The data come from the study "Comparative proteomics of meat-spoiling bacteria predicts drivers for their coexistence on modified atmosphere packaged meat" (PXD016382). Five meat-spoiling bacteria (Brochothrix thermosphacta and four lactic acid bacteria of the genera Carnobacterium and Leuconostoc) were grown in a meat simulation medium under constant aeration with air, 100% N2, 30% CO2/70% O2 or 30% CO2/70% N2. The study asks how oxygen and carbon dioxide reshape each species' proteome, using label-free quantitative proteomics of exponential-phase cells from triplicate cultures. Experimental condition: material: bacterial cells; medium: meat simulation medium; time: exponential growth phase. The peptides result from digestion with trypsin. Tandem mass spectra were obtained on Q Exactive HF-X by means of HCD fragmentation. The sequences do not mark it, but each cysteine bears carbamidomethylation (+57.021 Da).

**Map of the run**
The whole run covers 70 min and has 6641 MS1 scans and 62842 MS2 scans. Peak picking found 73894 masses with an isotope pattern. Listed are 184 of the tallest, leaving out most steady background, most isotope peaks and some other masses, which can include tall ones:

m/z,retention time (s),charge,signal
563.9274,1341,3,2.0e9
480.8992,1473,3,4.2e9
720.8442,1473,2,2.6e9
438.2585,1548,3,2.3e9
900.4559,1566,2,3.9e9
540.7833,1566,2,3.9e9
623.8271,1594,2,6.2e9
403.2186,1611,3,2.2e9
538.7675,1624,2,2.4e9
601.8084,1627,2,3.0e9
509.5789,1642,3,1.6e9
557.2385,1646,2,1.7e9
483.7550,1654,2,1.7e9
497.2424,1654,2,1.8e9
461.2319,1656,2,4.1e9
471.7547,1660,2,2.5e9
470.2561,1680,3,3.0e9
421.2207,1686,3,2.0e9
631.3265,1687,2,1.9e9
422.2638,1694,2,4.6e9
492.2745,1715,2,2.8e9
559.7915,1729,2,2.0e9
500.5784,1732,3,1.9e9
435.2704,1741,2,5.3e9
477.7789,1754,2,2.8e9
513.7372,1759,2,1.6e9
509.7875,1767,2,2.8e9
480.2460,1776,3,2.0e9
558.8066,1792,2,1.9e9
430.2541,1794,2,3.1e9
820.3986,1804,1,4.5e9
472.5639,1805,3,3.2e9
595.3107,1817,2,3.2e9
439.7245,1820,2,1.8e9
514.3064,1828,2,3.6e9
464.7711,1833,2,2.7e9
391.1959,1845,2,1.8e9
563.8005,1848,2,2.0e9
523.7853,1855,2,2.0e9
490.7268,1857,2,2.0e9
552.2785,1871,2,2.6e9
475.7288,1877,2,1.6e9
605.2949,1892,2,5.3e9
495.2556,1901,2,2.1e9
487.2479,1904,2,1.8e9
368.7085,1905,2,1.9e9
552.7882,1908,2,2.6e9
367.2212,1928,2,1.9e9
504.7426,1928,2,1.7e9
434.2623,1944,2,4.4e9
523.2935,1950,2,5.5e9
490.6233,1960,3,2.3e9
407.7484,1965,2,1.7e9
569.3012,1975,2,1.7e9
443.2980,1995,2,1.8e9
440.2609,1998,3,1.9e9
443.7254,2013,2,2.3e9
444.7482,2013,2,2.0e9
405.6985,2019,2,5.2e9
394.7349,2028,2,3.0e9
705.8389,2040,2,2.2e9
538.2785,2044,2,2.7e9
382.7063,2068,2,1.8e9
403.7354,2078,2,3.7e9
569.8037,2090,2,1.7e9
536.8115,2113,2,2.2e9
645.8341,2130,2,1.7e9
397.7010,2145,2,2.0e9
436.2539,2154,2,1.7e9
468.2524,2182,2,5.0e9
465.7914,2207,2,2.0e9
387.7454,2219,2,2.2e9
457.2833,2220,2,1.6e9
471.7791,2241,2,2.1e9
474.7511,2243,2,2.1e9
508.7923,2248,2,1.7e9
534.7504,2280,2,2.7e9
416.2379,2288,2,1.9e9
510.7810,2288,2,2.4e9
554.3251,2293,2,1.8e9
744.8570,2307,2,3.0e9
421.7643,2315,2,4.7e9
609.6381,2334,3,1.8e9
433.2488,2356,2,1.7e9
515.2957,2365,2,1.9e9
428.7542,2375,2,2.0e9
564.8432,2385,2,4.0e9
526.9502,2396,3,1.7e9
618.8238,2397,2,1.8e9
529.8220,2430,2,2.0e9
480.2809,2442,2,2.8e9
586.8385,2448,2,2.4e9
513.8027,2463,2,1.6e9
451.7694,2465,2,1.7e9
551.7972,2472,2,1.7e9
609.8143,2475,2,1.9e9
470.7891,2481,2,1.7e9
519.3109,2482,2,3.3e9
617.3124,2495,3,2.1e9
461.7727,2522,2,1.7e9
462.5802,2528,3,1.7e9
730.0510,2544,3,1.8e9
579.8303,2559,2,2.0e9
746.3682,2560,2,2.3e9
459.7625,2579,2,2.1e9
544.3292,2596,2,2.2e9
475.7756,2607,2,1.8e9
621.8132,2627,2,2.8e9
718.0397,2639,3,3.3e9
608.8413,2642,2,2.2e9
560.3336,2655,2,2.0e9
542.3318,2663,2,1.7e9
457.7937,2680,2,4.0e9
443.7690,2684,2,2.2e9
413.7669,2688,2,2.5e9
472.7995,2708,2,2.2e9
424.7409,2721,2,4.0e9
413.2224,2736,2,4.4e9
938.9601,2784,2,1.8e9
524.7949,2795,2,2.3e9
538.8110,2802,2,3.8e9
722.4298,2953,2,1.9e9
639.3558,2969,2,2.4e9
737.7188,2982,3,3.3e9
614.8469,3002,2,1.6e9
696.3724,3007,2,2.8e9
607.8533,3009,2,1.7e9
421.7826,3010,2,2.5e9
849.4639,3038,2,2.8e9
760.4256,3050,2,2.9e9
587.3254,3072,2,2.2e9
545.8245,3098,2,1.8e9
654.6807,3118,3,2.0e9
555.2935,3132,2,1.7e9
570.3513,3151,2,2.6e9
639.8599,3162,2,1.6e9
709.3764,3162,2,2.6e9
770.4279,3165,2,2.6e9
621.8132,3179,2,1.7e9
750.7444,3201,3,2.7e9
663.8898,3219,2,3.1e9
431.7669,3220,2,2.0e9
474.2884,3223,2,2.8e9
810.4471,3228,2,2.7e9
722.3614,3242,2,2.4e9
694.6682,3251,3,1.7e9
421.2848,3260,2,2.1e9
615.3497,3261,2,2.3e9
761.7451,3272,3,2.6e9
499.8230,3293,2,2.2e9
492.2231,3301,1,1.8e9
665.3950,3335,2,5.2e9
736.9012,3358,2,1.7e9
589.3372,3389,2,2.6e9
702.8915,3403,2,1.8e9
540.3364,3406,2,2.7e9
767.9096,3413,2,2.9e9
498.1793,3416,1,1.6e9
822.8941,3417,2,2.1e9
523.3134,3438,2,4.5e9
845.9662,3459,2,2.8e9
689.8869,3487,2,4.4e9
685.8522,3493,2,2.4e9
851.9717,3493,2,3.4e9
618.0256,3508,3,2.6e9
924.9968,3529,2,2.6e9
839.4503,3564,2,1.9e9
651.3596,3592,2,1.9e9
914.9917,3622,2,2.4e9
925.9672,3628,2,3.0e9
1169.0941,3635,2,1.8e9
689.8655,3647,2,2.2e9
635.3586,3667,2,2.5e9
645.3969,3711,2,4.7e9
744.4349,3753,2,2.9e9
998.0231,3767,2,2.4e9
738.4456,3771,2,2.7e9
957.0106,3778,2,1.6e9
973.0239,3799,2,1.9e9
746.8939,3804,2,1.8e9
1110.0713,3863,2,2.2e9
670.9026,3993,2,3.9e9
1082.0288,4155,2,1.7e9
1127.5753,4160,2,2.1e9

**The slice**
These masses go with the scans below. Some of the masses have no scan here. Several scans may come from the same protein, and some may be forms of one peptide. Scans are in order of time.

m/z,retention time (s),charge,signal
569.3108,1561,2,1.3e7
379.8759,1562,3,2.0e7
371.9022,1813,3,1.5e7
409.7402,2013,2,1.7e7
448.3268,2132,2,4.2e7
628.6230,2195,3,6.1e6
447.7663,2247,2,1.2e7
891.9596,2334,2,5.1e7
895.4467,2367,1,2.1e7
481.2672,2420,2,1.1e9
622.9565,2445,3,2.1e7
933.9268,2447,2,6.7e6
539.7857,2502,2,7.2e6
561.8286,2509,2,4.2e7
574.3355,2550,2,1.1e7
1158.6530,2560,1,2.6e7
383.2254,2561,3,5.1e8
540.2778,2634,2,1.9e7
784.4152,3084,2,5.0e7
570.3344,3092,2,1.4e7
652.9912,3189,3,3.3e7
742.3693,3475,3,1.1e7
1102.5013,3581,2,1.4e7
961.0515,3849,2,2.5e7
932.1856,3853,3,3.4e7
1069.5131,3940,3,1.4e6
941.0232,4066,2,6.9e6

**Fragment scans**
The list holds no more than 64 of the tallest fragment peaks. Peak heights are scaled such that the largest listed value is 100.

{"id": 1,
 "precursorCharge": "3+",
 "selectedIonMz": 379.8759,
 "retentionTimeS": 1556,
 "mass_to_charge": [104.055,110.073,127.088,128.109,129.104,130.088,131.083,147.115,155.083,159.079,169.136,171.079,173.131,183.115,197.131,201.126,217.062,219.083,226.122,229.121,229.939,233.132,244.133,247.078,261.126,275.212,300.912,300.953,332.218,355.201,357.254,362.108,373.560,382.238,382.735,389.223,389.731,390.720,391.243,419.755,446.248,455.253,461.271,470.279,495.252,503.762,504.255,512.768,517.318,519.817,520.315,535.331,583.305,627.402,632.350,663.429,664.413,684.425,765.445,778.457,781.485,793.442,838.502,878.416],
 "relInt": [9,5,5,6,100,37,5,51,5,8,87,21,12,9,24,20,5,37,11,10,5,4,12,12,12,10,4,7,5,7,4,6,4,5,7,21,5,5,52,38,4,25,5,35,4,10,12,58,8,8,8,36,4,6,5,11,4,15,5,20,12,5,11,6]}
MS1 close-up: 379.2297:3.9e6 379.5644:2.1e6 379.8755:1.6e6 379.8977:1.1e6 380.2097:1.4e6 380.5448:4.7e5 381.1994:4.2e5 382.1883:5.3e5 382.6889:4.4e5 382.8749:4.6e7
Peak identities: 147.115 y1 +K; 275.212 y2 +K; 535.331 y4 +PY; 663.429 y5 +K; 332.218 y5++; 778.457 y6 +D; 389.731 y6++; 455.253 y7++ +M; 512.768 y8++ +D; 229.121 b2 +ID; 129.104 y1-H2O; 130.088 y1-NH3; 517.318 y4-H2O; 446.248 y7-H2O++; 503.762 y8-H2O++; 504.255 y8-NH3++; 201.126 a2; 362.108 int(DMD); 389.223 int(KPY); 104.055 immonium M
Call: IDMDKPYKK (0.99)

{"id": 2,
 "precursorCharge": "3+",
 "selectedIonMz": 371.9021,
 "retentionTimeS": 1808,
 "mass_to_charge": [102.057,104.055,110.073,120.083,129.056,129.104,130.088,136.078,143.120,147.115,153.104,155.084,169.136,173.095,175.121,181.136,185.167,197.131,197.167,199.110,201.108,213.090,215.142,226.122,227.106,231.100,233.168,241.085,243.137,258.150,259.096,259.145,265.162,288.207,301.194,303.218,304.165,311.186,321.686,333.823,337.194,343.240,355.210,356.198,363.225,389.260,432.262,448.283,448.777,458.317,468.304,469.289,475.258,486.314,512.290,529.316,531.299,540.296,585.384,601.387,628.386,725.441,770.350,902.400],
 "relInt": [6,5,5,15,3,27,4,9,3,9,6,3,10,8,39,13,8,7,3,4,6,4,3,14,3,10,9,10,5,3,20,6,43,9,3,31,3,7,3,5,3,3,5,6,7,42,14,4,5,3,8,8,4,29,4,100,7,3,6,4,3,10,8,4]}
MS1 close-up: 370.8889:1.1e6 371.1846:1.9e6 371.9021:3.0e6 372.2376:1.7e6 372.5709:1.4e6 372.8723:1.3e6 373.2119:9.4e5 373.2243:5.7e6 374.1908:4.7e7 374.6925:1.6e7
Peak identities: 175.121 y1 +R; 303.218 y2 +K; 432.262 y3 +E; 529.316 y4 +P; 265.162 y4++; 628.386 y5 +V; 725.441 y6 +P; 363.225 y6++; 389.260 b3 +KFI; 486.314 b4 +P; 585.384 b5 +V; 512.290 y4-NH3; 259.145 b2-NH3; 468.304 b4-H2O; 469.289 b4-NH3; 458.317 a4; 169.136 int(PV-CO); 197.131 int(PV); 199.110 int(PE-CO); 227.106 int(PE); 258.150 int(EK); 102.057 immonium E; 120.083 immonium F
Call: KFIPVPEKR (0.99)

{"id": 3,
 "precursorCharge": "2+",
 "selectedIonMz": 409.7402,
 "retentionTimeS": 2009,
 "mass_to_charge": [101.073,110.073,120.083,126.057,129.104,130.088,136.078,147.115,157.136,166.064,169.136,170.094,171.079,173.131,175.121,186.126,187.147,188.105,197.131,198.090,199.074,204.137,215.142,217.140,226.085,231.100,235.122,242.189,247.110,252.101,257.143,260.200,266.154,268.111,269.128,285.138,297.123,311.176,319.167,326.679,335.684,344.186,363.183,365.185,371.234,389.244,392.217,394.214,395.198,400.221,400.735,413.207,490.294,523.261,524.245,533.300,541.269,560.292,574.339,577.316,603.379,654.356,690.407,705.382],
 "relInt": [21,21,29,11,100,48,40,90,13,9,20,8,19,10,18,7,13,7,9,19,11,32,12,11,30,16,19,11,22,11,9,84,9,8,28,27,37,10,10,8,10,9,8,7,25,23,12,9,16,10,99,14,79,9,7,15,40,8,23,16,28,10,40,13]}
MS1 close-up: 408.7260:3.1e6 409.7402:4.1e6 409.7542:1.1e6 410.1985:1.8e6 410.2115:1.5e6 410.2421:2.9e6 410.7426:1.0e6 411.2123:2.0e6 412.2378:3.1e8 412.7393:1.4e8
Peak identities: 147.115 y1 +K; 260.200 y2 +L; 389.244 y3 +E; 490.294 y4 +T; 603.379 y5 +L; 690.407 y6 +S; 129.104 y1-H2O; 130.088 y1-NH3; 242.189 y2-H2O; 371.234 y3-H2O; 198.090 b2-H2O; 199.074 b2-NH3; 311.176 b3-H2O; 413.207 b4-NH3; 541.269 b5-H2O; 654.356 b6-H2O; 101.073 a1; 188.105 a2; 400.735 precursor-H2O++; 187.147 int(LT-CO); 197.131 int(LT-H2O); 215.142 int(LT); 231.100 int(TE); 344.186 int(LTE)
Call: QSLTELK (0.95)

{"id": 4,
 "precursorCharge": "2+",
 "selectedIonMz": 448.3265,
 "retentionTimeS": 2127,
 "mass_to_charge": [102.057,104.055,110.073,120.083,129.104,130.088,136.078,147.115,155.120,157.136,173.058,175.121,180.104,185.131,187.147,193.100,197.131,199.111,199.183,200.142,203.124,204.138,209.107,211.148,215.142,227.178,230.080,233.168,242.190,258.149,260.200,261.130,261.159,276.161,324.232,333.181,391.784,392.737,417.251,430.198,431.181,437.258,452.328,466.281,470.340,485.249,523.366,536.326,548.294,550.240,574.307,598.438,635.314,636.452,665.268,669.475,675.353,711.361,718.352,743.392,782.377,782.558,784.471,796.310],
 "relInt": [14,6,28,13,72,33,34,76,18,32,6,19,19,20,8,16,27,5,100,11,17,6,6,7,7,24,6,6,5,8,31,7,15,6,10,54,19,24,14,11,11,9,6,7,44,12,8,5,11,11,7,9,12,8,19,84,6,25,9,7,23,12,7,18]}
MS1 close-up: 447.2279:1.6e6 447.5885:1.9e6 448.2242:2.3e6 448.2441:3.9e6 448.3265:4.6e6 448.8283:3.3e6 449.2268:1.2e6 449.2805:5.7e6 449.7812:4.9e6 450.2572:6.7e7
Peak identities: 147.115 y1 +K; 260.200 y2 +L; 470.340 y4 +PI; 598.438 y5 +K; 669.475 y6 +A; 782.558 y7 +I; 391.784 y7++; 227.178 b2 +LI; 523.366 b5 +AKP; 636.452 b6 +I; 129.104 y1-H2O; 130.088 y1-NH3; 242.190 y2-H2O; 452.328 y4-H2O; 199.183 a2; 324.232 int(PIL)
Call: LIAKPILK (0.85) / IIAKPILK (0.15)
Mass alone cannot separate the I and L versions.

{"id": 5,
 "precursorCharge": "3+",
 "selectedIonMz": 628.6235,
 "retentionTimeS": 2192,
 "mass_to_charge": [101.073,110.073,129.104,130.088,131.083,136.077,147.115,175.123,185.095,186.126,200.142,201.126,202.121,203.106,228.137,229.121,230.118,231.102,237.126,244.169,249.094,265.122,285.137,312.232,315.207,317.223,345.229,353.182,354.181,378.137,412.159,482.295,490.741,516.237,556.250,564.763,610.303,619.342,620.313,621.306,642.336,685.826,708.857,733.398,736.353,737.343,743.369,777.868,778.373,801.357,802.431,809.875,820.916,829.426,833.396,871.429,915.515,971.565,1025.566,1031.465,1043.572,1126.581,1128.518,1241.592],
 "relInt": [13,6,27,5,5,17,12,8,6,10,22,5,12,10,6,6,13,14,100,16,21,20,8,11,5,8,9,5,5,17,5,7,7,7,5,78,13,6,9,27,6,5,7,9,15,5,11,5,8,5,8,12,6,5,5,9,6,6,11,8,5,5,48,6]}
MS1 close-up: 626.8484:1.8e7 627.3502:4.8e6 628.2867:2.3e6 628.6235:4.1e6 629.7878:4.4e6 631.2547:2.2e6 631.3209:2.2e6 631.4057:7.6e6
Peak identities: 175.123 y1 +R; 345.229 y3 +GL; 482.295 y4 +H; 743.369 y6 +TC; 871.429 y7 +Q; 1031.465 y8 +C; 516.237 y8++; 1128.518 y9 +P; 564.763 y9++; 621.306 y10++ +L; 685.826 y11++ +E; 736.353 y12++ +T; 809.875 y13++ +M[Oxidation]; 265.122 b2 +TY; 412.159 b3 +M[Oxidation]; 556.250 y9-NH3++; 777.868 y13-CH4SO++; 801.357 y13-NH3++; 237.126 a2; 202.121 int(QT-CO); 203.106 int(TE-CO); 230.118 int(QT); 231.102 int(TE); 249.094 int(M[Oxidation]T); 378.137 int(M[Oxidation]TE); 101.073 immonium Q; 110.073 immonium H; 136.077 immonium Y; 778.373 y13-CH4SO++ M+1
Call: TYM[Oxidation]TELPCQTCHGLR at M+1 (0.99)

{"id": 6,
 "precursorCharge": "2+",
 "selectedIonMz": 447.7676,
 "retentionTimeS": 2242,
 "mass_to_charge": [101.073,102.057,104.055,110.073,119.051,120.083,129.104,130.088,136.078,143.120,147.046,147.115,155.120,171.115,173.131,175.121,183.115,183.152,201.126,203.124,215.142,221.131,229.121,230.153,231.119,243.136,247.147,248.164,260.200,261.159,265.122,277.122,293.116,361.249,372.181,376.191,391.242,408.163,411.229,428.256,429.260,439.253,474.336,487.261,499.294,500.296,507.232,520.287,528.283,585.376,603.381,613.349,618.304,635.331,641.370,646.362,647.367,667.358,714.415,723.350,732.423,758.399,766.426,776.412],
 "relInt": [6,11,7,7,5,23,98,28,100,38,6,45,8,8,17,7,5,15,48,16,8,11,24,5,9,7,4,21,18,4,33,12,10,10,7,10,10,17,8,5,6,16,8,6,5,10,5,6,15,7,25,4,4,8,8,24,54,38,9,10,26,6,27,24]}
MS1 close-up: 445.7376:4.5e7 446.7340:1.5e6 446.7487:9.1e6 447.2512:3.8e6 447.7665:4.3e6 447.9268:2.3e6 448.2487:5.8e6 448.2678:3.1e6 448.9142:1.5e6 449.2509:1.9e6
Peak identities: 147.115 y1 +K; 260.200 y2 +I; 391.242 y3 +M; 520.287 y4 +E; 667.358 y5 +F; 766.426 y6 +V; 635.331 b5; 129.104 y1-H2O; 130.088 y1-NH3; 487.261 b4-NH3; 618.304 b5-NH3; 439.253 precursor-NH3++; 376.191 int(VFE); 408.163 int(FEM); 507.232 int(VFEM); 102.057 immonium E; 104.055 immonium M; 120.083 immonium F
Call: KVFEMIK (0.99)
Further peaks fit a co-eluting peptide: YEELLTK (2+), giving 248.164 y2; 293.116 b2; 361.249 y3; 474.336 y4; 603.381 y5; 732.423 y6

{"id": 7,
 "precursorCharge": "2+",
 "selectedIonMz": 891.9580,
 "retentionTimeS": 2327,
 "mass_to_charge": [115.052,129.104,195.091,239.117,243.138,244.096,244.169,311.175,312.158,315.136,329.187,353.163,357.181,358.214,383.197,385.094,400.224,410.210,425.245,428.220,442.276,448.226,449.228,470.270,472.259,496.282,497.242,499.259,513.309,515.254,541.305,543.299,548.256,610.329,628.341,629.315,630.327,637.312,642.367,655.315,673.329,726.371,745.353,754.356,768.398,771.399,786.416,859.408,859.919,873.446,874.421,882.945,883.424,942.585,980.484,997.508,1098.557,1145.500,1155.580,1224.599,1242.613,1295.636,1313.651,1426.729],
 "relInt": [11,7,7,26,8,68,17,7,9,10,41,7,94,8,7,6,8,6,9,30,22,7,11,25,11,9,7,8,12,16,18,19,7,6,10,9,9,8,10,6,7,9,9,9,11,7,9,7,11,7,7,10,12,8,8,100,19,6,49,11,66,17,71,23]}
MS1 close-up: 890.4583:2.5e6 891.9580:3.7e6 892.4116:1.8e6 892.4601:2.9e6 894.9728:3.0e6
Peak identities: 244.169 y2 +PK; 358.214 y3 +N; 472.259 y4 +N; 543.299 y5 +A; 642.367 y6 +V; 997.508 y9 +PEE; 499.259 y9++; 1098.557 y10 +T; 1155.580 y11 +G; 1242.613 y12 +S; 1313.651 y13 +A; 1426.729 y14 +I; 115.052 b2 +GG; 244.096 b3 +E; 357.181 b4 +I; 470.270 b5 +I; 541.305 b6 +A; 628.341 b7 +S; 786.416 b9 +GT; 129.104 y1-H2O; 883.424 y8-NH3; 980.484 y9-NH3; 1224.599 y12-H2O; 1295.636 y13-H2O; 610.329 b7-H2O; 768.398 b9-H2O; 329.187 a4; 513.309 a6; 882.945 precursor-H2O++; 243.138 int(EI)
Call: GGEIIASGTPEEVANNPK (0.99)

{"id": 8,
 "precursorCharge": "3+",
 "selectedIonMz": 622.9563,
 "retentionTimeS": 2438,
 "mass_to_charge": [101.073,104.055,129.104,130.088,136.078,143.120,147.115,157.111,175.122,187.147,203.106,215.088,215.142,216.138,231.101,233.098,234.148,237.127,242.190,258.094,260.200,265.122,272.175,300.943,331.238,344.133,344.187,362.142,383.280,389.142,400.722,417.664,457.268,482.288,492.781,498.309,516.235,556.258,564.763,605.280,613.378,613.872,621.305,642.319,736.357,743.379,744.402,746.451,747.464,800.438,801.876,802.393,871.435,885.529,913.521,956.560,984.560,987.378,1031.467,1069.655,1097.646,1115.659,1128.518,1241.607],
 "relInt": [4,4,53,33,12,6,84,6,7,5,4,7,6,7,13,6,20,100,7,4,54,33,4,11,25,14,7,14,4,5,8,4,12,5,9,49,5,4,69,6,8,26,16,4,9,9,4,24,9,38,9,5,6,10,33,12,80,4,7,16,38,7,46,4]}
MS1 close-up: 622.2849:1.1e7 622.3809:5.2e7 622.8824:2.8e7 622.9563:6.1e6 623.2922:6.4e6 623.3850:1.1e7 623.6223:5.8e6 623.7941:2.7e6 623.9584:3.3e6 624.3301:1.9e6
Peak identities: 175.122 y1 +R; 482.288 y4 +HGL; 642.319 y5 +C; 743.379 y6 +T; 871.435 y7 +Q; 1031.467 y8 +C; 516.235 y8++; 1128.518 y9 +P; 564.763 y9++; 1241.607 y10 +L; 621.305 y10++; 736.357 y12++ +TE; 801.876 y13++ +M; 265.122 b2 +TY; 157.111 y1-H2O; 556.258 y9-NH3++; 237.127 a2; 344.133 int(MTE-H2O); 344.187 int(TEL); 362.142 int(MTE); 101.073 immonium Q; 104.055 immonium M; 136.078 immonium Y
Call: TYMTELPCQTCHGLR (0.99)

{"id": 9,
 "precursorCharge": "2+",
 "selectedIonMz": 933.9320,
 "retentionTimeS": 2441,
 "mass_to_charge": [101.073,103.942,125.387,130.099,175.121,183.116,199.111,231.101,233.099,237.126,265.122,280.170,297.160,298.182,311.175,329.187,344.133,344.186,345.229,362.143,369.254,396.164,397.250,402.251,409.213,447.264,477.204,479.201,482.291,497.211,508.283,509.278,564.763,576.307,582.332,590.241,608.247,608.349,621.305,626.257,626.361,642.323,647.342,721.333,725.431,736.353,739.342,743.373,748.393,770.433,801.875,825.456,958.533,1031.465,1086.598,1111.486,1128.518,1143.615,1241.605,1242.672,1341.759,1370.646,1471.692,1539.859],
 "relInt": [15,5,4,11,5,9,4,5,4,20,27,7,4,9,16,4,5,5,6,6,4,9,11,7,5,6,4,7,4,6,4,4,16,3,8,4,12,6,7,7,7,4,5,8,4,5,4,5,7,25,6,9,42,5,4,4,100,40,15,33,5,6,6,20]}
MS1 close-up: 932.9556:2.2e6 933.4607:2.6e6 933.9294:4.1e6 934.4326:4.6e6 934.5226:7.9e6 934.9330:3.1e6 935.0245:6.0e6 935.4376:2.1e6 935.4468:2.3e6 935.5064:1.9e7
Same neutral mass as scan 8, in a different charge state and at about the same time. Recurring here: that scan's y6, y8, y9, y9++, y10, y10++, y12++ and y13++.
Peak identities: 175.121 y1 +R; 345.229 y3 +GL; 482.291 y4 +H; 642.323 y5 +C; 743.373 y6 +T; 1031.465 y8 +CQ; 1128.518 y9 +P; 564.763 y9++; 1241.605 y10 +L; 621.305 y10++; 1370.646 y11 +E; 1471.692 y12 +T; 736.353 y12++; 801.875 y13++ +M; 265.122 b2 +TY; 396.164 b3 +M; 497.211 b4 +T; 626.257 b5 +E; 739.342 b6 +L; 1111.486 y9-NH3; 479.201 b4-H2O; 608.247 b5-H2O; 721.333 b6-H2O; 237.126 a2; 231.101 int(TE); 233.099 int(MT); 344.133 int(MTE-H2O); 344.186 int(TEL); 362.143 int(MTE); 101.073 immonium Q
Call: TYMTELPCQTCHGLR (0.99)

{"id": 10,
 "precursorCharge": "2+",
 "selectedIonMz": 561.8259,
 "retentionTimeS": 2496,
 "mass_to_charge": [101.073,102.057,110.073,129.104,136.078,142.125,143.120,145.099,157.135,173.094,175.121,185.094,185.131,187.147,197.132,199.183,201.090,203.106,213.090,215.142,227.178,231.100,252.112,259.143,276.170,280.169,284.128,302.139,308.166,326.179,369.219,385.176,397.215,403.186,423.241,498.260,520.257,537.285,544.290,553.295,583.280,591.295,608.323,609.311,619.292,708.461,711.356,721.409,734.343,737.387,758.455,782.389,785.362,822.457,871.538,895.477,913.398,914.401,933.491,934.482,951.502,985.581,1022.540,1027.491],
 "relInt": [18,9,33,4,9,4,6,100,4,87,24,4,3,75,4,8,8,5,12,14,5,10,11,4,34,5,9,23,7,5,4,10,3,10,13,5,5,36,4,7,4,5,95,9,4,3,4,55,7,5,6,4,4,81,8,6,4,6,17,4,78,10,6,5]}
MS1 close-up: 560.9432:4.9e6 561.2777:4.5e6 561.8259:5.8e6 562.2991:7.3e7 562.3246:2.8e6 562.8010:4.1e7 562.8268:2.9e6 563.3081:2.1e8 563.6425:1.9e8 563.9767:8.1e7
Peak identities: 175.121 y1 +R; 758.455 y6; 871.538 y7 +I; 985.581 y8 +N; 252.112 b2 +HN; 102.057 immonium E; 110.073 immonium H
Call: HNIEIIIDR (0.45)
Further peaks fit a co-eluting peptide: TAETLANFTR (2+), giving 173.094 b2; 276.170 y2; 302.139 b3; 403.186 b4; 423.241 y3; 537.285 y4; 608.323 y5; 721.409 y6; 822.457 y7; 951.502 y8; 1022.540 y9

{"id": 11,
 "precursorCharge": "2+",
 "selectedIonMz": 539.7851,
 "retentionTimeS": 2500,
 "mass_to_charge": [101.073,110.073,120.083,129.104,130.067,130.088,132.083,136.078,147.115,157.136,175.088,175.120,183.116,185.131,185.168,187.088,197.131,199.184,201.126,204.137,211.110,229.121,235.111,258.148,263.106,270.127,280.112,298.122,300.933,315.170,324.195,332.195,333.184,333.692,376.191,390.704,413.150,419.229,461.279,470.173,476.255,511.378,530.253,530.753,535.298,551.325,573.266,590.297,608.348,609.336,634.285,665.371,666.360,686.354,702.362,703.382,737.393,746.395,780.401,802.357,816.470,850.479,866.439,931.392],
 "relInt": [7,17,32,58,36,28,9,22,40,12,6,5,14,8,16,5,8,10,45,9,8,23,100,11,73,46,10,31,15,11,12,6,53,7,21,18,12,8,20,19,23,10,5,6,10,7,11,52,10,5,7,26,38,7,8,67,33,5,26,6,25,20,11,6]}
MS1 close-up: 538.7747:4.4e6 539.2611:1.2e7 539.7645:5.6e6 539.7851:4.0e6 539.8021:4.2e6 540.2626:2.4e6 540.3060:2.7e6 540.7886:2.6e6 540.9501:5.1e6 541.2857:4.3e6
Peak identities: 147.115 y1 +K; 204.137 y2 +G; 332.195 y3 +Q; 419.229 y4 +S; 476.255 y5 +G; 590.297 y6 +N; 703.382 y7 +L; 816.470 y8 +I; 263.106 b2 +DF; 376.191 b3 +I; 129.104 y1-H2O; 130.088 y1-NH3; 315.170 y3-NH3; 573.266 y6-NH3; 686.354 y7-NH3; 235.111 a2; 101.073 immonium Q; 120.083 immonium F
Call: DFILNGSQGK (0.99)

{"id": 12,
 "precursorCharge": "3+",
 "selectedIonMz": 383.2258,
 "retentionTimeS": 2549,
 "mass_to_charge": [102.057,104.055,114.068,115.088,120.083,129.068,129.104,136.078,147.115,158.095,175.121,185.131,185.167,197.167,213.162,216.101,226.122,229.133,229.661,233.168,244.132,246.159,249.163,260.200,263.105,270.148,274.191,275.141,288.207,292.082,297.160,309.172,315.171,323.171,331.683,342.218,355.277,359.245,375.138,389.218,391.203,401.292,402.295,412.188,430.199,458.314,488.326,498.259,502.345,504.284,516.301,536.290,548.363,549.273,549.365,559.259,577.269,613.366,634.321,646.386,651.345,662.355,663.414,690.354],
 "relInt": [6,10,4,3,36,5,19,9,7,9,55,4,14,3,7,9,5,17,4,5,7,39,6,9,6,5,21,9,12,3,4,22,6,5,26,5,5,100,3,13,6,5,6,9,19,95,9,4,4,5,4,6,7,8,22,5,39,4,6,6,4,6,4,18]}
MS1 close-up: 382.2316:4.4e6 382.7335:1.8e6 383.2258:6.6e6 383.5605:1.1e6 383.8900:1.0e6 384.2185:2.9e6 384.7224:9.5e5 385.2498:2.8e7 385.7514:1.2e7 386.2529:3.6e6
Peak identities: 175.121 y1 +R; 246.159 y2 +A; 359.245 y3 +I; 458.314 y4 +V; 229.661 y4++; 315.171 b3 +ADK; 430.199 b4 +D; 577.269 b5 +F; 690.354 b6 +I; 158.095 y1-NH3; 229.133 y2-NH3; 342.218 y3-NH3; 297.160 b3-H2O; 412.188 b4-H2O; 559.259 b5-H2O; 549.273 a5; 662.355 a6; 185.131 int(IA); 185.167 int(IV-CO); 213.162 int(IV); 244.132 int(DK); 263.105 int(DF); 391.203 int(KDF); 120.083 immonium F
Call: ADKDFIVIAR (0.99)
Further peaks fit a co-eluting peptide: KLIEEFDVR (3+), giving 274.191 y2; 355.277 b3; 389.218 y3; 536.290 y4; 613.366 b5

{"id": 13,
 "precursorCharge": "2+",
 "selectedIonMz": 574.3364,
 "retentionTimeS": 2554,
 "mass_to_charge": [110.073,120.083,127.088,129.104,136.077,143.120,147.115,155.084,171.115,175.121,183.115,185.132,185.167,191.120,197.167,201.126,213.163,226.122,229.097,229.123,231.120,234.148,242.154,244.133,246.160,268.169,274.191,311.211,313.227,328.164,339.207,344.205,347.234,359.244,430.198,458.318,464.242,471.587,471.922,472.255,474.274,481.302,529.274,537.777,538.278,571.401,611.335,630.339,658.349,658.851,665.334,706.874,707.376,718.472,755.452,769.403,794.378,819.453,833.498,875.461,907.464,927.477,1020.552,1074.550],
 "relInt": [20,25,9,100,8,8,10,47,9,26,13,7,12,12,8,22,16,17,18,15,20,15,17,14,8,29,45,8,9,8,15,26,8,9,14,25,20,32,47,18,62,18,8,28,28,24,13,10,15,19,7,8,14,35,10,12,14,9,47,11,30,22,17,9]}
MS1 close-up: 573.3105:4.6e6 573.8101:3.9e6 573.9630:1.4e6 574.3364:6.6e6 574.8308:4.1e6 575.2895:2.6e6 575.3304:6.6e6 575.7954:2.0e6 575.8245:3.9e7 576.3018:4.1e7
The same neutral mass as scan 12, in a different charge state and at about the same time. Shared peaks include that scan's b4, y1, y2, y3 and y4.
Peak identities: 175.121 y1 +R; 246.160 y2 +A; 359.244 y3 +I; 458.318 y4 +V; 571.401 y5 +I; 718.472 y6 +F; 833.498 y7 +D; 481.302 y8++ +K; 430.198 b4; 120.083 immonium F
Call: ADKDFIVIAR (0.99)
Further peaks fit a co-eluting peptide: KLIEEFDVR (2+), giving 274.191 y2; 665.334 y5; 794.378 y6; 875.461 b7; 907.464 y7; 1020.552 y8

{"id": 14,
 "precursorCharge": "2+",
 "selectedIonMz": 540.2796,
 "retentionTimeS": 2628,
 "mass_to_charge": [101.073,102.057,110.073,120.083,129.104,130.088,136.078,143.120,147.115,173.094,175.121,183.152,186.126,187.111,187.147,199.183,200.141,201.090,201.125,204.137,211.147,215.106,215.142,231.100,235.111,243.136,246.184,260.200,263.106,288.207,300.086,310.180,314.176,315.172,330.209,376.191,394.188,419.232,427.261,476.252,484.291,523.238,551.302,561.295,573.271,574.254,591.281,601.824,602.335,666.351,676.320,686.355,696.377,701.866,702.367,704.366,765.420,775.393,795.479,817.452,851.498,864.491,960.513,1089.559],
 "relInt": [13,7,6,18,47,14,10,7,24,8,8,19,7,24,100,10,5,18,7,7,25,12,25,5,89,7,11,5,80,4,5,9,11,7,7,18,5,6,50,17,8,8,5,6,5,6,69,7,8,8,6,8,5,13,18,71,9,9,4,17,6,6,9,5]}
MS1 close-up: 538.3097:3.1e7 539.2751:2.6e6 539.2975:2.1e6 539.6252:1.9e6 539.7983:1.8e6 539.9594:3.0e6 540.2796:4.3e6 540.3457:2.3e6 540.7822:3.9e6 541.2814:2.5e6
Relative to scan 11, the neutral mass is about 0.99 Da heavier. The peaks in common include that scan's b2, b3, y1, y2, y4 and y5. Moved by the same mass: scan 11's y6 to 591.281, y7 to 704.366, y8 to 817.452.
Peak identities: 147.115 y1 +K; 204.137 y2 +G; 419.232 y4 +SQ; 476.252 y5 +G; 591.281 y6 +N[Deamidated]; 704.366 y7 +L; 817.452 y8 +I; 263.106 b2 +DF; 376.191 b3 +I; 129.104 y1-H2O; 130.088 y1-NH3; 186.126 y2-H2O; 187.111 y2-NH3; 315.172 y3-NH3; 573.271 y6-H2O; 574.254 y6-NH3; 686.355 y7-H2O; 235.111 a2; 101.073 immonium Q; 120.083 immonium F
Call: DFILN[Deamidated]GSQGK (0.99)

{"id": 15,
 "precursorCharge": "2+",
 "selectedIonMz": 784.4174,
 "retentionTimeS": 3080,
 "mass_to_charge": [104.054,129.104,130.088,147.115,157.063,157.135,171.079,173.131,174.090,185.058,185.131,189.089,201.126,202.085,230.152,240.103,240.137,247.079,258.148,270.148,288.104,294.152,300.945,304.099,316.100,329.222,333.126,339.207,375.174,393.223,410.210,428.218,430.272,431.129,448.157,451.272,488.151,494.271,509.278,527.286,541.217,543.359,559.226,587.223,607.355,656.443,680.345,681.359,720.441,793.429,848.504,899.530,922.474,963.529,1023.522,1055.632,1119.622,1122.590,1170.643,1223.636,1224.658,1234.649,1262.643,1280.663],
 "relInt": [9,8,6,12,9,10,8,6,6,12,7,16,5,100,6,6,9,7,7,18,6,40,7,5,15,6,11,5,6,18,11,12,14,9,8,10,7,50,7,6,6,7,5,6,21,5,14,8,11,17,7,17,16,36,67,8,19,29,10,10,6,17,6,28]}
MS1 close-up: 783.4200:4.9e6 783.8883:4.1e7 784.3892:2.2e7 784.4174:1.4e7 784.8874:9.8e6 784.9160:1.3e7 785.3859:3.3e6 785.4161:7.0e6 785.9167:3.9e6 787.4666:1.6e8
Peak identities: 451.272 y3 +YLR; 680.345 y5 +ND; 793.429 y6 +I; 922.474 y7 +E; 1023.522 y8 +T; 1122.590 y9 +V; 1223.636 y10 +T; 1280.663 y11 +G; 189.089 b2 +ST; 1262.643 y11-H2O; 681.359 y12-H2O++; 171.079 b2-H2O; 270.148 b3-H2O; 428.218 b5-H2O; 527.286 b6-H2O; 240.137 int(TVG-H2O); 258.148 int(TVG)
Call: STVGTVTEINDYLR (0.90)

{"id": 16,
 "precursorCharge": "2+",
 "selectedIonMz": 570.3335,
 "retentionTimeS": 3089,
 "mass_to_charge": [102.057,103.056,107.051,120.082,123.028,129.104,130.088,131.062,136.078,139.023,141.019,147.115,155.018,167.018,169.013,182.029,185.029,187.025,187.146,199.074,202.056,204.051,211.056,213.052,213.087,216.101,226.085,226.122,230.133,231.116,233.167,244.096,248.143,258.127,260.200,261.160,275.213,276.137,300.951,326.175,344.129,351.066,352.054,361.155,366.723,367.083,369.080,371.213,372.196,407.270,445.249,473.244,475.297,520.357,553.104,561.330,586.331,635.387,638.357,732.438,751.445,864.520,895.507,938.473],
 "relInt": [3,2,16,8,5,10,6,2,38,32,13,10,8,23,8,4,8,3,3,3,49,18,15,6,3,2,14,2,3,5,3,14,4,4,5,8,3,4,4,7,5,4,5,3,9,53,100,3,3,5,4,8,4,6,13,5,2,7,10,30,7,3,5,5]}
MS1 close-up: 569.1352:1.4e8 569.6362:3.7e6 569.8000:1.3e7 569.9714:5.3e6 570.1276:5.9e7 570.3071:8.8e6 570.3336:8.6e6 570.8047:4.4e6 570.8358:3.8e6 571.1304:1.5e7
Peak identities: 147.115 y1 +K; 261.160 y2 +N; 475.297 y4 +TL; 638.357 y5 +Y; 751.445 y6 +I; 864.520 y7 +I; 276.137 b2 +QF; 129.104 y1-H2O; 130.088 y1-NH3; 258.127 b2-H2O; 371.213 b3-H2O; 372.196 b3-NH3; 248.143 a2; 561.330 precursor-H2O++; 120.082 immonium F; 136.078 immonium Y
Call: QFIIYTLNK (0.99)
Further peaks fit a co-eluting peptide: ENYPDLFIK (2+), giving 244.096 b2; 260.200 y2; 407.270 y3; 520.357 y4; 635.387 y5; 732.438 y6; 895.507 y7

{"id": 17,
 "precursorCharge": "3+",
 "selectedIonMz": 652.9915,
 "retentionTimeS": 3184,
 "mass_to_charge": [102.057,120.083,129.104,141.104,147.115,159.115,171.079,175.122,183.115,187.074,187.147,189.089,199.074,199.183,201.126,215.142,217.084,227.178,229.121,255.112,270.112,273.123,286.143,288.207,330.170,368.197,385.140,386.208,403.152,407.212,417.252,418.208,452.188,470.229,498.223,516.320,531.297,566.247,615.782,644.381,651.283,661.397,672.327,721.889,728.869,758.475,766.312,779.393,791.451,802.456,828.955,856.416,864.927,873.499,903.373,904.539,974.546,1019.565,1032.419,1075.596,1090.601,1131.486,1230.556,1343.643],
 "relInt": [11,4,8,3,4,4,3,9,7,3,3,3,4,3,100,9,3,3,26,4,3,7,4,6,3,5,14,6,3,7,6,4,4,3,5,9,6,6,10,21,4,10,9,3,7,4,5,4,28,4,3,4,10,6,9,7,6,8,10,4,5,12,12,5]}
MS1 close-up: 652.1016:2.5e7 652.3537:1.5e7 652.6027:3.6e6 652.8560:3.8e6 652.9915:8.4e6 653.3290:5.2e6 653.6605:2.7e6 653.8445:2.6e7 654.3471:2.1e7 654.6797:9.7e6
Peak identities: 175.122 y1 +R; 407.212 y3 +TM; 651.283 y5 +ED; 766.312 y6 +D; 903.373 y7 +H; 452.188 y7++; 1032.419 y8 +E; 1131.486 y9 +V; 566.247 y9++; 1230.556 y10 +V; 615.782 y10++; 1343.643 y11 +I; 672.327 y11++; 728.869 y12++ +L; 779.393 y13++ +T; 864.927 y15++ +GN; 229.121 b2 +DL; 286.143 b3 +G; 856.416 y15-NH3++; 201.126 a2; 187.147 int(TL-CO); 199.183 int(LI-CO); 215.142 int(TL); 227.178 int(LI); 255.112 int(GNT-H2O); 273.123 int(GNT); 386.208 int(LGNT); 102.057 immonium E
Call: DLGNTLIVVEHDEDTMR (0.99)
Further peaks fit a co-eluting peptide: ESADLFQVEIR (2+), giving 217.084 b2; 288.207 y2; 403.152 b4; 417.252 y3; 516.320 y4; 644.381 y5; 791.451 y6; 904.539 y7; 1019.565 y8; 1090.601 y9

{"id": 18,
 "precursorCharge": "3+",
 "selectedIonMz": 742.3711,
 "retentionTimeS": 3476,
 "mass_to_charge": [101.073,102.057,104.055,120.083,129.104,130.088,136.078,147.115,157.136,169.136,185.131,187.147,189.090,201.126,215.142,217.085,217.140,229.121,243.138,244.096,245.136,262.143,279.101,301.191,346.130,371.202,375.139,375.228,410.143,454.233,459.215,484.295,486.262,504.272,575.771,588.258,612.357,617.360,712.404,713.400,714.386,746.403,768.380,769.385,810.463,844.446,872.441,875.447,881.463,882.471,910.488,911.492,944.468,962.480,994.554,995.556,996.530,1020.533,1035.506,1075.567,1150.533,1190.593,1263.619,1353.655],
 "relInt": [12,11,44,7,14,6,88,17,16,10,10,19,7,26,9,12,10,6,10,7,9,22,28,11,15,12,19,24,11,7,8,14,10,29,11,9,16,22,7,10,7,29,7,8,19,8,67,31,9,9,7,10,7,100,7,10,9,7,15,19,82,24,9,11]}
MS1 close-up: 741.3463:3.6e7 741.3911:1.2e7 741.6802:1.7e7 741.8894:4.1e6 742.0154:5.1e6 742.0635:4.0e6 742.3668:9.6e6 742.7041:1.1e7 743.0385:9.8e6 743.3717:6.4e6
Peak identities: 147.115 y1 +K; 262.143 y2 +D; 375.228 y3 +L; 504.272 y4 +E; 617.360 y5 +I; 746.403 y6 +E; 875.447 y7 +E; 962.480 y8 +S; 1075.567 y9 +I; 1190.593 y10 +D; 1353.655 y11 +Y; 484.295 b4; 612.357 b5 +Q; 371.202 b6++ +E; 872.441 b7 +M; 1035.506 b8 +Y; 1150.533 b9 +D; 575.771 b9++; 1263.619 b10 +I; 129.104 y1-H2O; 130.088 y1-NH3; 486.262 y4-H2O; 944.468 y8-H2O; 844.446 a7; 189.090 int(SE-CO); 201.126 int(IS); 215.142 int(EI-CO); 217.085 int(SE); 229.121 int(DI); 243.138 int(EI); 244.096 int(DQ); 279.101 int(YD); 346.130 int(SEE); 410.143 int(MYD); 459.215 int(ISEE); 101.073 immonium Q; 102.057 immonium E; 104.055 immonium M; 136.078 immonium Y
Call: LRVDQEMYDISEEIELDK (0.99)

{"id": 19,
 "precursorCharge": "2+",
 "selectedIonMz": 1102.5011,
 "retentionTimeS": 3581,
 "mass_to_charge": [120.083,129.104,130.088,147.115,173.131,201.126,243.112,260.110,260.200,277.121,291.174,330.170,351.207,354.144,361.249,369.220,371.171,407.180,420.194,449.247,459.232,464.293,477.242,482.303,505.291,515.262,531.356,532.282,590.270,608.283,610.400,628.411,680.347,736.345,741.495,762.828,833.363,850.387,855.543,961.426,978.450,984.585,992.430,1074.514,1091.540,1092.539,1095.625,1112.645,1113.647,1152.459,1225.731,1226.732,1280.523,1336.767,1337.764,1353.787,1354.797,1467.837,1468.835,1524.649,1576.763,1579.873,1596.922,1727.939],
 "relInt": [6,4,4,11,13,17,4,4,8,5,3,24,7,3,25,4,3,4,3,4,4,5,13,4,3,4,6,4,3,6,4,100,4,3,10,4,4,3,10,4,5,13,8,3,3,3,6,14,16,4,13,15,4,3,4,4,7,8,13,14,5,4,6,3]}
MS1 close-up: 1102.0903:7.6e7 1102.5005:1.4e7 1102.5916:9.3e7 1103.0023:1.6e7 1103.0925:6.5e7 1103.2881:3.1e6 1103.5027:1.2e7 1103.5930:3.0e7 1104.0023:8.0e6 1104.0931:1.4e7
Peak identities: 147.115 y1 +K; 505.291 y5; 992.430 y9; 1152.459 y10 +C; 1280.523 y12 +GA; 1524.649 y14 +PF; 762.828 y14++; 680.347 b6; 129.104 y1-H2O; 130.088 y1-NH3; 120.083 immonium F
Call: LFSFNAPFGACPDCDGLGMK (0.90)
Further peaks fit a co-eluting peptide: SLEFMQNQLQENLPGLTIK (2+), giving 201.126 b2; 260.200 y2; 330.170 b3; 361.249 y3; 477.242 b4; 531.356 y5; 608.283 b5; 628.411 y6; 736.345 b6; 741.495 y7; 850.387 b7; 855.543 y8; 978.450 b8; 984.585 y9; 1091.540 b9; 1112.645 y10; 1225.731 y11; 1353.787 y12; 1467.837 y13

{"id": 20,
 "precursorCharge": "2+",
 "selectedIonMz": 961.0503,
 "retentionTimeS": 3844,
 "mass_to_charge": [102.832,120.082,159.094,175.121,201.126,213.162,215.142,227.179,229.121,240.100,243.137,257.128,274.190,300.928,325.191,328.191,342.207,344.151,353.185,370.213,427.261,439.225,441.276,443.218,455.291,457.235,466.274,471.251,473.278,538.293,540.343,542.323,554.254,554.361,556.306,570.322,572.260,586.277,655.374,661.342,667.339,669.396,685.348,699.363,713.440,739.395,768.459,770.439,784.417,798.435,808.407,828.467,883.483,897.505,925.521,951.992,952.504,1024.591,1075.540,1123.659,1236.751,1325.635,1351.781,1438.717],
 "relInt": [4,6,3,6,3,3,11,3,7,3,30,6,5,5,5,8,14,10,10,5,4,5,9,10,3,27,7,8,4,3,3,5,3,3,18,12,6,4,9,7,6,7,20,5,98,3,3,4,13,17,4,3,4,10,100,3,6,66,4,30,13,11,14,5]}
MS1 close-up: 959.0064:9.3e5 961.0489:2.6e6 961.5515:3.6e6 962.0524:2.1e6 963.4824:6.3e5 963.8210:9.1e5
Peak identities: 175.121 y1 +R; 713.440 y6; 828.467 y7 +D; 925.521 y8 +P; 1024.591 y9 +V; 1123.659 y10 +V; 1236.751 y11 +L; 1351.781 y12 +D; 243.137 b2 +LE; 342.207 b3 +V; 457.235 b4 +D; 570.322 b5 +L; 685.348 b6 +D; 798.435 b7 +L; 897.505 b8 +V; 439.225 b4-H2O; 667.339 b6-H2O; 215.142 a2; 542.323 a5; 770.439 a7; 201.126 int(EV-CO); 213.162 int(LV); 229.121 int(EV); 325.191 int(PNL); 328.191 int(VDL); 344.151 int(EVD); 427.261 int(DLVV); 441.276 int(LDLV); 443.218 int(VDLD)
Call: LEVDLDLVVPDPNLTLR (0.99)
Further peaks fit a co-eluting peptide: QQILISYLQAMENDVR (2+), giving 257.128 b2; 274.190 y2; 370.213 b3; 1075.540 y9; 1325.635 y11; 1438.717 y12

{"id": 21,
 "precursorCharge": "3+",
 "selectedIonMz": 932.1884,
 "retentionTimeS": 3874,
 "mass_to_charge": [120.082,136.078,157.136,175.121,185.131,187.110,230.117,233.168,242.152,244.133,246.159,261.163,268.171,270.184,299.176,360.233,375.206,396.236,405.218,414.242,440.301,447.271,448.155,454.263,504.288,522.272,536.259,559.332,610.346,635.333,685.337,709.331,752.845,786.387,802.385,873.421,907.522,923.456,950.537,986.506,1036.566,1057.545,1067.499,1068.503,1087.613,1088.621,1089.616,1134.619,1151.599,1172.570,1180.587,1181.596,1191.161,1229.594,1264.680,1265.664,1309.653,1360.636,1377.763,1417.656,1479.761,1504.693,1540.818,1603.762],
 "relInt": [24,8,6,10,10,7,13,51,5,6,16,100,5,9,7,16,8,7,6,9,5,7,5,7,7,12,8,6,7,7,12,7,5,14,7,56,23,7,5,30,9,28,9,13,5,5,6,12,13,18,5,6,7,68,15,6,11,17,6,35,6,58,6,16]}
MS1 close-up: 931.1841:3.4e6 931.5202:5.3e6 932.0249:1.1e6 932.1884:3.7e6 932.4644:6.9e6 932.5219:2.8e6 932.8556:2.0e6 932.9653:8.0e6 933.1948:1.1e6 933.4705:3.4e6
Peak identities: 175.121 y1 +R; 610.346 y5; 907.522 y8 +PSI; 454.263 y8++; 1036.566 y9 +E; 1151.599 y10 +D; 1264.680 y11 +L; 1377.763 y12 +I; 1540.818 y13 +Y; 1134.619 y21++; 1191.161 y22++ +I; 185.131 b2 +LA; 414.242 b4 +TQ; 268.171 b3-H2O; 157.136 a2; 136.078 immonium Y
Call: LATQIGSNLSGVLYILDEPSIGLHQR (0.90)
Further peaks fit a co-eluting peptide: FLVSGMGDALSTYFEAR (2+), giving 246.159 y2; 261.163 b2; 360.233 b3; 375.206 y3; 504.288 b5; 522.272 y4; 635.333 b6; 685.337 y5; 786.387 y6; 873.421 y7; 986.506 y8; 1057.545 y9; 1172.570 y10; 1229.594 y11; 1360.636 y12; 1417.656 y13; 1504.693 y14; 1603.762 y15

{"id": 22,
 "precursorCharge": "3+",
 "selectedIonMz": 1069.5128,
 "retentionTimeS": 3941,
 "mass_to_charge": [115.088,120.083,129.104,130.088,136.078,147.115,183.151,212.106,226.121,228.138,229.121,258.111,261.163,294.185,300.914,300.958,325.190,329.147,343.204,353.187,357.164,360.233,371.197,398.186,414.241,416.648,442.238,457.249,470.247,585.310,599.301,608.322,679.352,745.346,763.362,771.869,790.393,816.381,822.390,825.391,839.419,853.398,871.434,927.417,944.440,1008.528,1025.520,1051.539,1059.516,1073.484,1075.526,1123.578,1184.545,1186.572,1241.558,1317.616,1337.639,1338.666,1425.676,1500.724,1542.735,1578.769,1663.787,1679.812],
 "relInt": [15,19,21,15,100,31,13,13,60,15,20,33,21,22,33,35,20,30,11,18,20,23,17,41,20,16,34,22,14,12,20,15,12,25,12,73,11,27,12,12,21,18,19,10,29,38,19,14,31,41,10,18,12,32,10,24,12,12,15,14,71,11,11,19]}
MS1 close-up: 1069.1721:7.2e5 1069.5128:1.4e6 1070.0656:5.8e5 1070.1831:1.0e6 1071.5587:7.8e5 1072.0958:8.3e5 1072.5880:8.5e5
Peak identities: 147.115 y1 +K; 294.185 y2 +F; 457.249 y3 +Y; 585.310 y4 +Q; 745.346 y5 +C; 816.381 y6 +A; 944.440 y7 +Q; 1073.484 y8 +E; 1186.572 y9 +L; 1317.616 y10 +M; 1542.735 y12 +PQ; 771.869 y12++; 853.398 y13++ +Y; 258.111 b3 +EGA; 371.197 b4 +I; 442.238 b5 +A; 839.419 b8 +PWN; 1500.724 b14; 1663.787 b15 +Y; 129.104 y1-H2O; 130.088 y1-NH3; 927.417 y7-NH3; 763.362 y12-NH3++; 353.187 b4-H2O; 822.390 b8-NH3; 343.204 a4; 414.241 a5; 212.106 int(NP); 226.121 int(PQ); 325.190 int(NPI); 329.147 int(EQA); 357.164 int(PQM); 398.186 int(PWN); 470.247 int(PQML); 608.322 int(PWNPI); 120.083 immonium F; 136.078 immonium Y
Call: EGAIAPWNPISSNYYPQMLEQACQYFK at M+1 (0.75) / EGAIAPWNPISSN[Deamidated]YYPQMLEQACQYFK (0.25)
The 1 Da shift has two readings: isotope or deamidation.

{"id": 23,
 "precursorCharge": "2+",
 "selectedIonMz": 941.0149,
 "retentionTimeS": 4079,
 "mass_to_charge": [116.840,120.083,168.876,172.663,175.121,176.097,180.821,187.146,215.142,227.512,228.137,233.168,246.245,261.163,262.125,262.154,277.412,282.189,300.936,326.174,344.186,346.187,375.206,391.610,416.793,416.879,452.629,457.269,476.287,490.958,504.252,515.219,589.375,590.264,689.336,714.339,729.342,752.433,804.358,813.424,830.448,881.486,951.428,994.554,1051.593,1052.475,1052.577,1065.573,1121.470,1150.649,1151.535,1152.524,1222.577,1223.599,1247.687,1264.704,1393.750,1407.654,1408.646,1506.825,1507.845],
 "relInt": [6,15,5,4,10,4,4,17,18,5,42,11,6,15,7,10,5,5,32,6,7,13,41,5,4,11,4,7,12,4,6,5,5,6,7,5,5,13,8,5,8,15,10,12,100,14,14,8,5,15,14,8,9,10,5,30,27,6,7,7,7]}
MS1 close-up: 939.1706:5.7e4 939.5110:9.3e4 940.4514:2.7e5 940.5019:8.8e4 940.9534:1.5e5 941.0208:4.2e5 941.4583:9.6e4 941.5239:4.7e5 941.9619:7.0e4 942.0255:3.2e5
Peak identities: 175.121 y1 +R; 262.154 y2 +S; 476.287 y4 +TL; 589.375 y5 +L; 752.433 y6 +Y; 881.486 y7 +E; 994.554 y8 +L; 1051.593 y9 +G; 1150.649 y10 +V; 1264.704 y11 +N; 1393.750 y12 +E; 1506.825 y13 +L; 228.137 b2 +LN; 375.206 b3 +F; 830.448 b7; 1247.687 y11-NH3; 813.424 b7-NH3; 187.146 int(LT-CO); 215.142 int(LT); 233.168 int(FL-CO); 261.163 int(FL); 504.252 int(NFLE); 120.083 immonium F
Call: LNFLENVGLEYLTLSR (0.90)

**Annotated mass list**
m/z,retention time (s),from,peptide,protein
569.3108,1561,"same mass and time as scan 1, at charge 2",IDMDKPYKK,uvrA
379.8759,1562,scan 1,IDMDKPYKK,uvrA
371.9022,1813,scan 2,KFIPVPEKR,uvrA
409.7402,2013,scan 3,QSLTELK,rnpA
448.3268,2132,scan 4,LIAKPILK,uvrA
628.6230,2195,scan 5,TYM[Oxidation]TELPCQTCHGLR at M+1,uvrA
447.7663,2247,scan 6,KVFEMIK,uvrA
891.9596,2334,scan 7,GGEIIASGTPEEVANNPK,uvrA
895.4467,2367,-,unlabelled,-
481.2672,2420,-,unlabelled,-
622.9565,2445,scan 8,TYMTELPCQTCHGLR,uvrA
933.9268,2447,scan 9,TYMTELPCQTCHGLR,uvrA
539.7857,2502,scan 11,DFILNGSQGK,uvrA
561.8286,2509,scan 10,HNIEIIIDR (only a guess),"uvrA, if the peptide is right"
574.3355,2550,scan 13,ADKDFIVIAR,rnpA
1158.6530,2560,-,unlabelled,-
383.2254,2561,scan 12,ADKDFIVIAR,rnpA
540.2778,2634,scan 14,DFILN[Deamidated]GSQGK,uvrA
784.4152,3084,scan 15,STVGTVTEINDYLR,uvrA
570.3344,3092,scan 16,QFIIYTLNK,rnpA
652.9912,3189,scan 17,DLGNTLIVVEHDEDTMR,uvrA
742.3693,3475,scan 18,LRVDQEMYDISEEIELDK,uvrA
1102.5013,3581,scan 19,LFSFNAPFGACPDCDGLGMK,uvrA
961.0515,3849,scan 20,LEVDLDLVVPDPNLTLR,uvrA
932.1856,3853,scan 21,LATQIGSNLSGVLYILDEPSIGLHQR,uvrA
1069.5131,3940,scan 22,EGAIAPWNPISSNYYPQMLEQACQYFK at M+1 (uncertain),uvrA
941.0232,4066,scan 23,LNFLENVGLEYLTLSR,uvrA

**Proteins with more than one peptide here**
- Scans 1, 2, 4, 5, 6, 7, 8, 9, 11, 14, 15, 17, 18, 19, 20, 21, 22 and 23: 15 peptides of UvrABC system protein A (uvrA, A0AAW9JU16). These scans cover residues 98-111, 166-172, 179-196, 266-338, 345-354, 399-413, 454-461, 467-482, 497-522, 536-552, 568-585 and 596-604 of its 949 residues. Scan 10 may belong here too.
- Scans 3, 12, 13 and 16: 3 peptides of Ribonuclease P protein component (rnpA, A0AAW9JYP3). These scans cover residues 27-35, 66-72 and 77-86 of its 113 residues.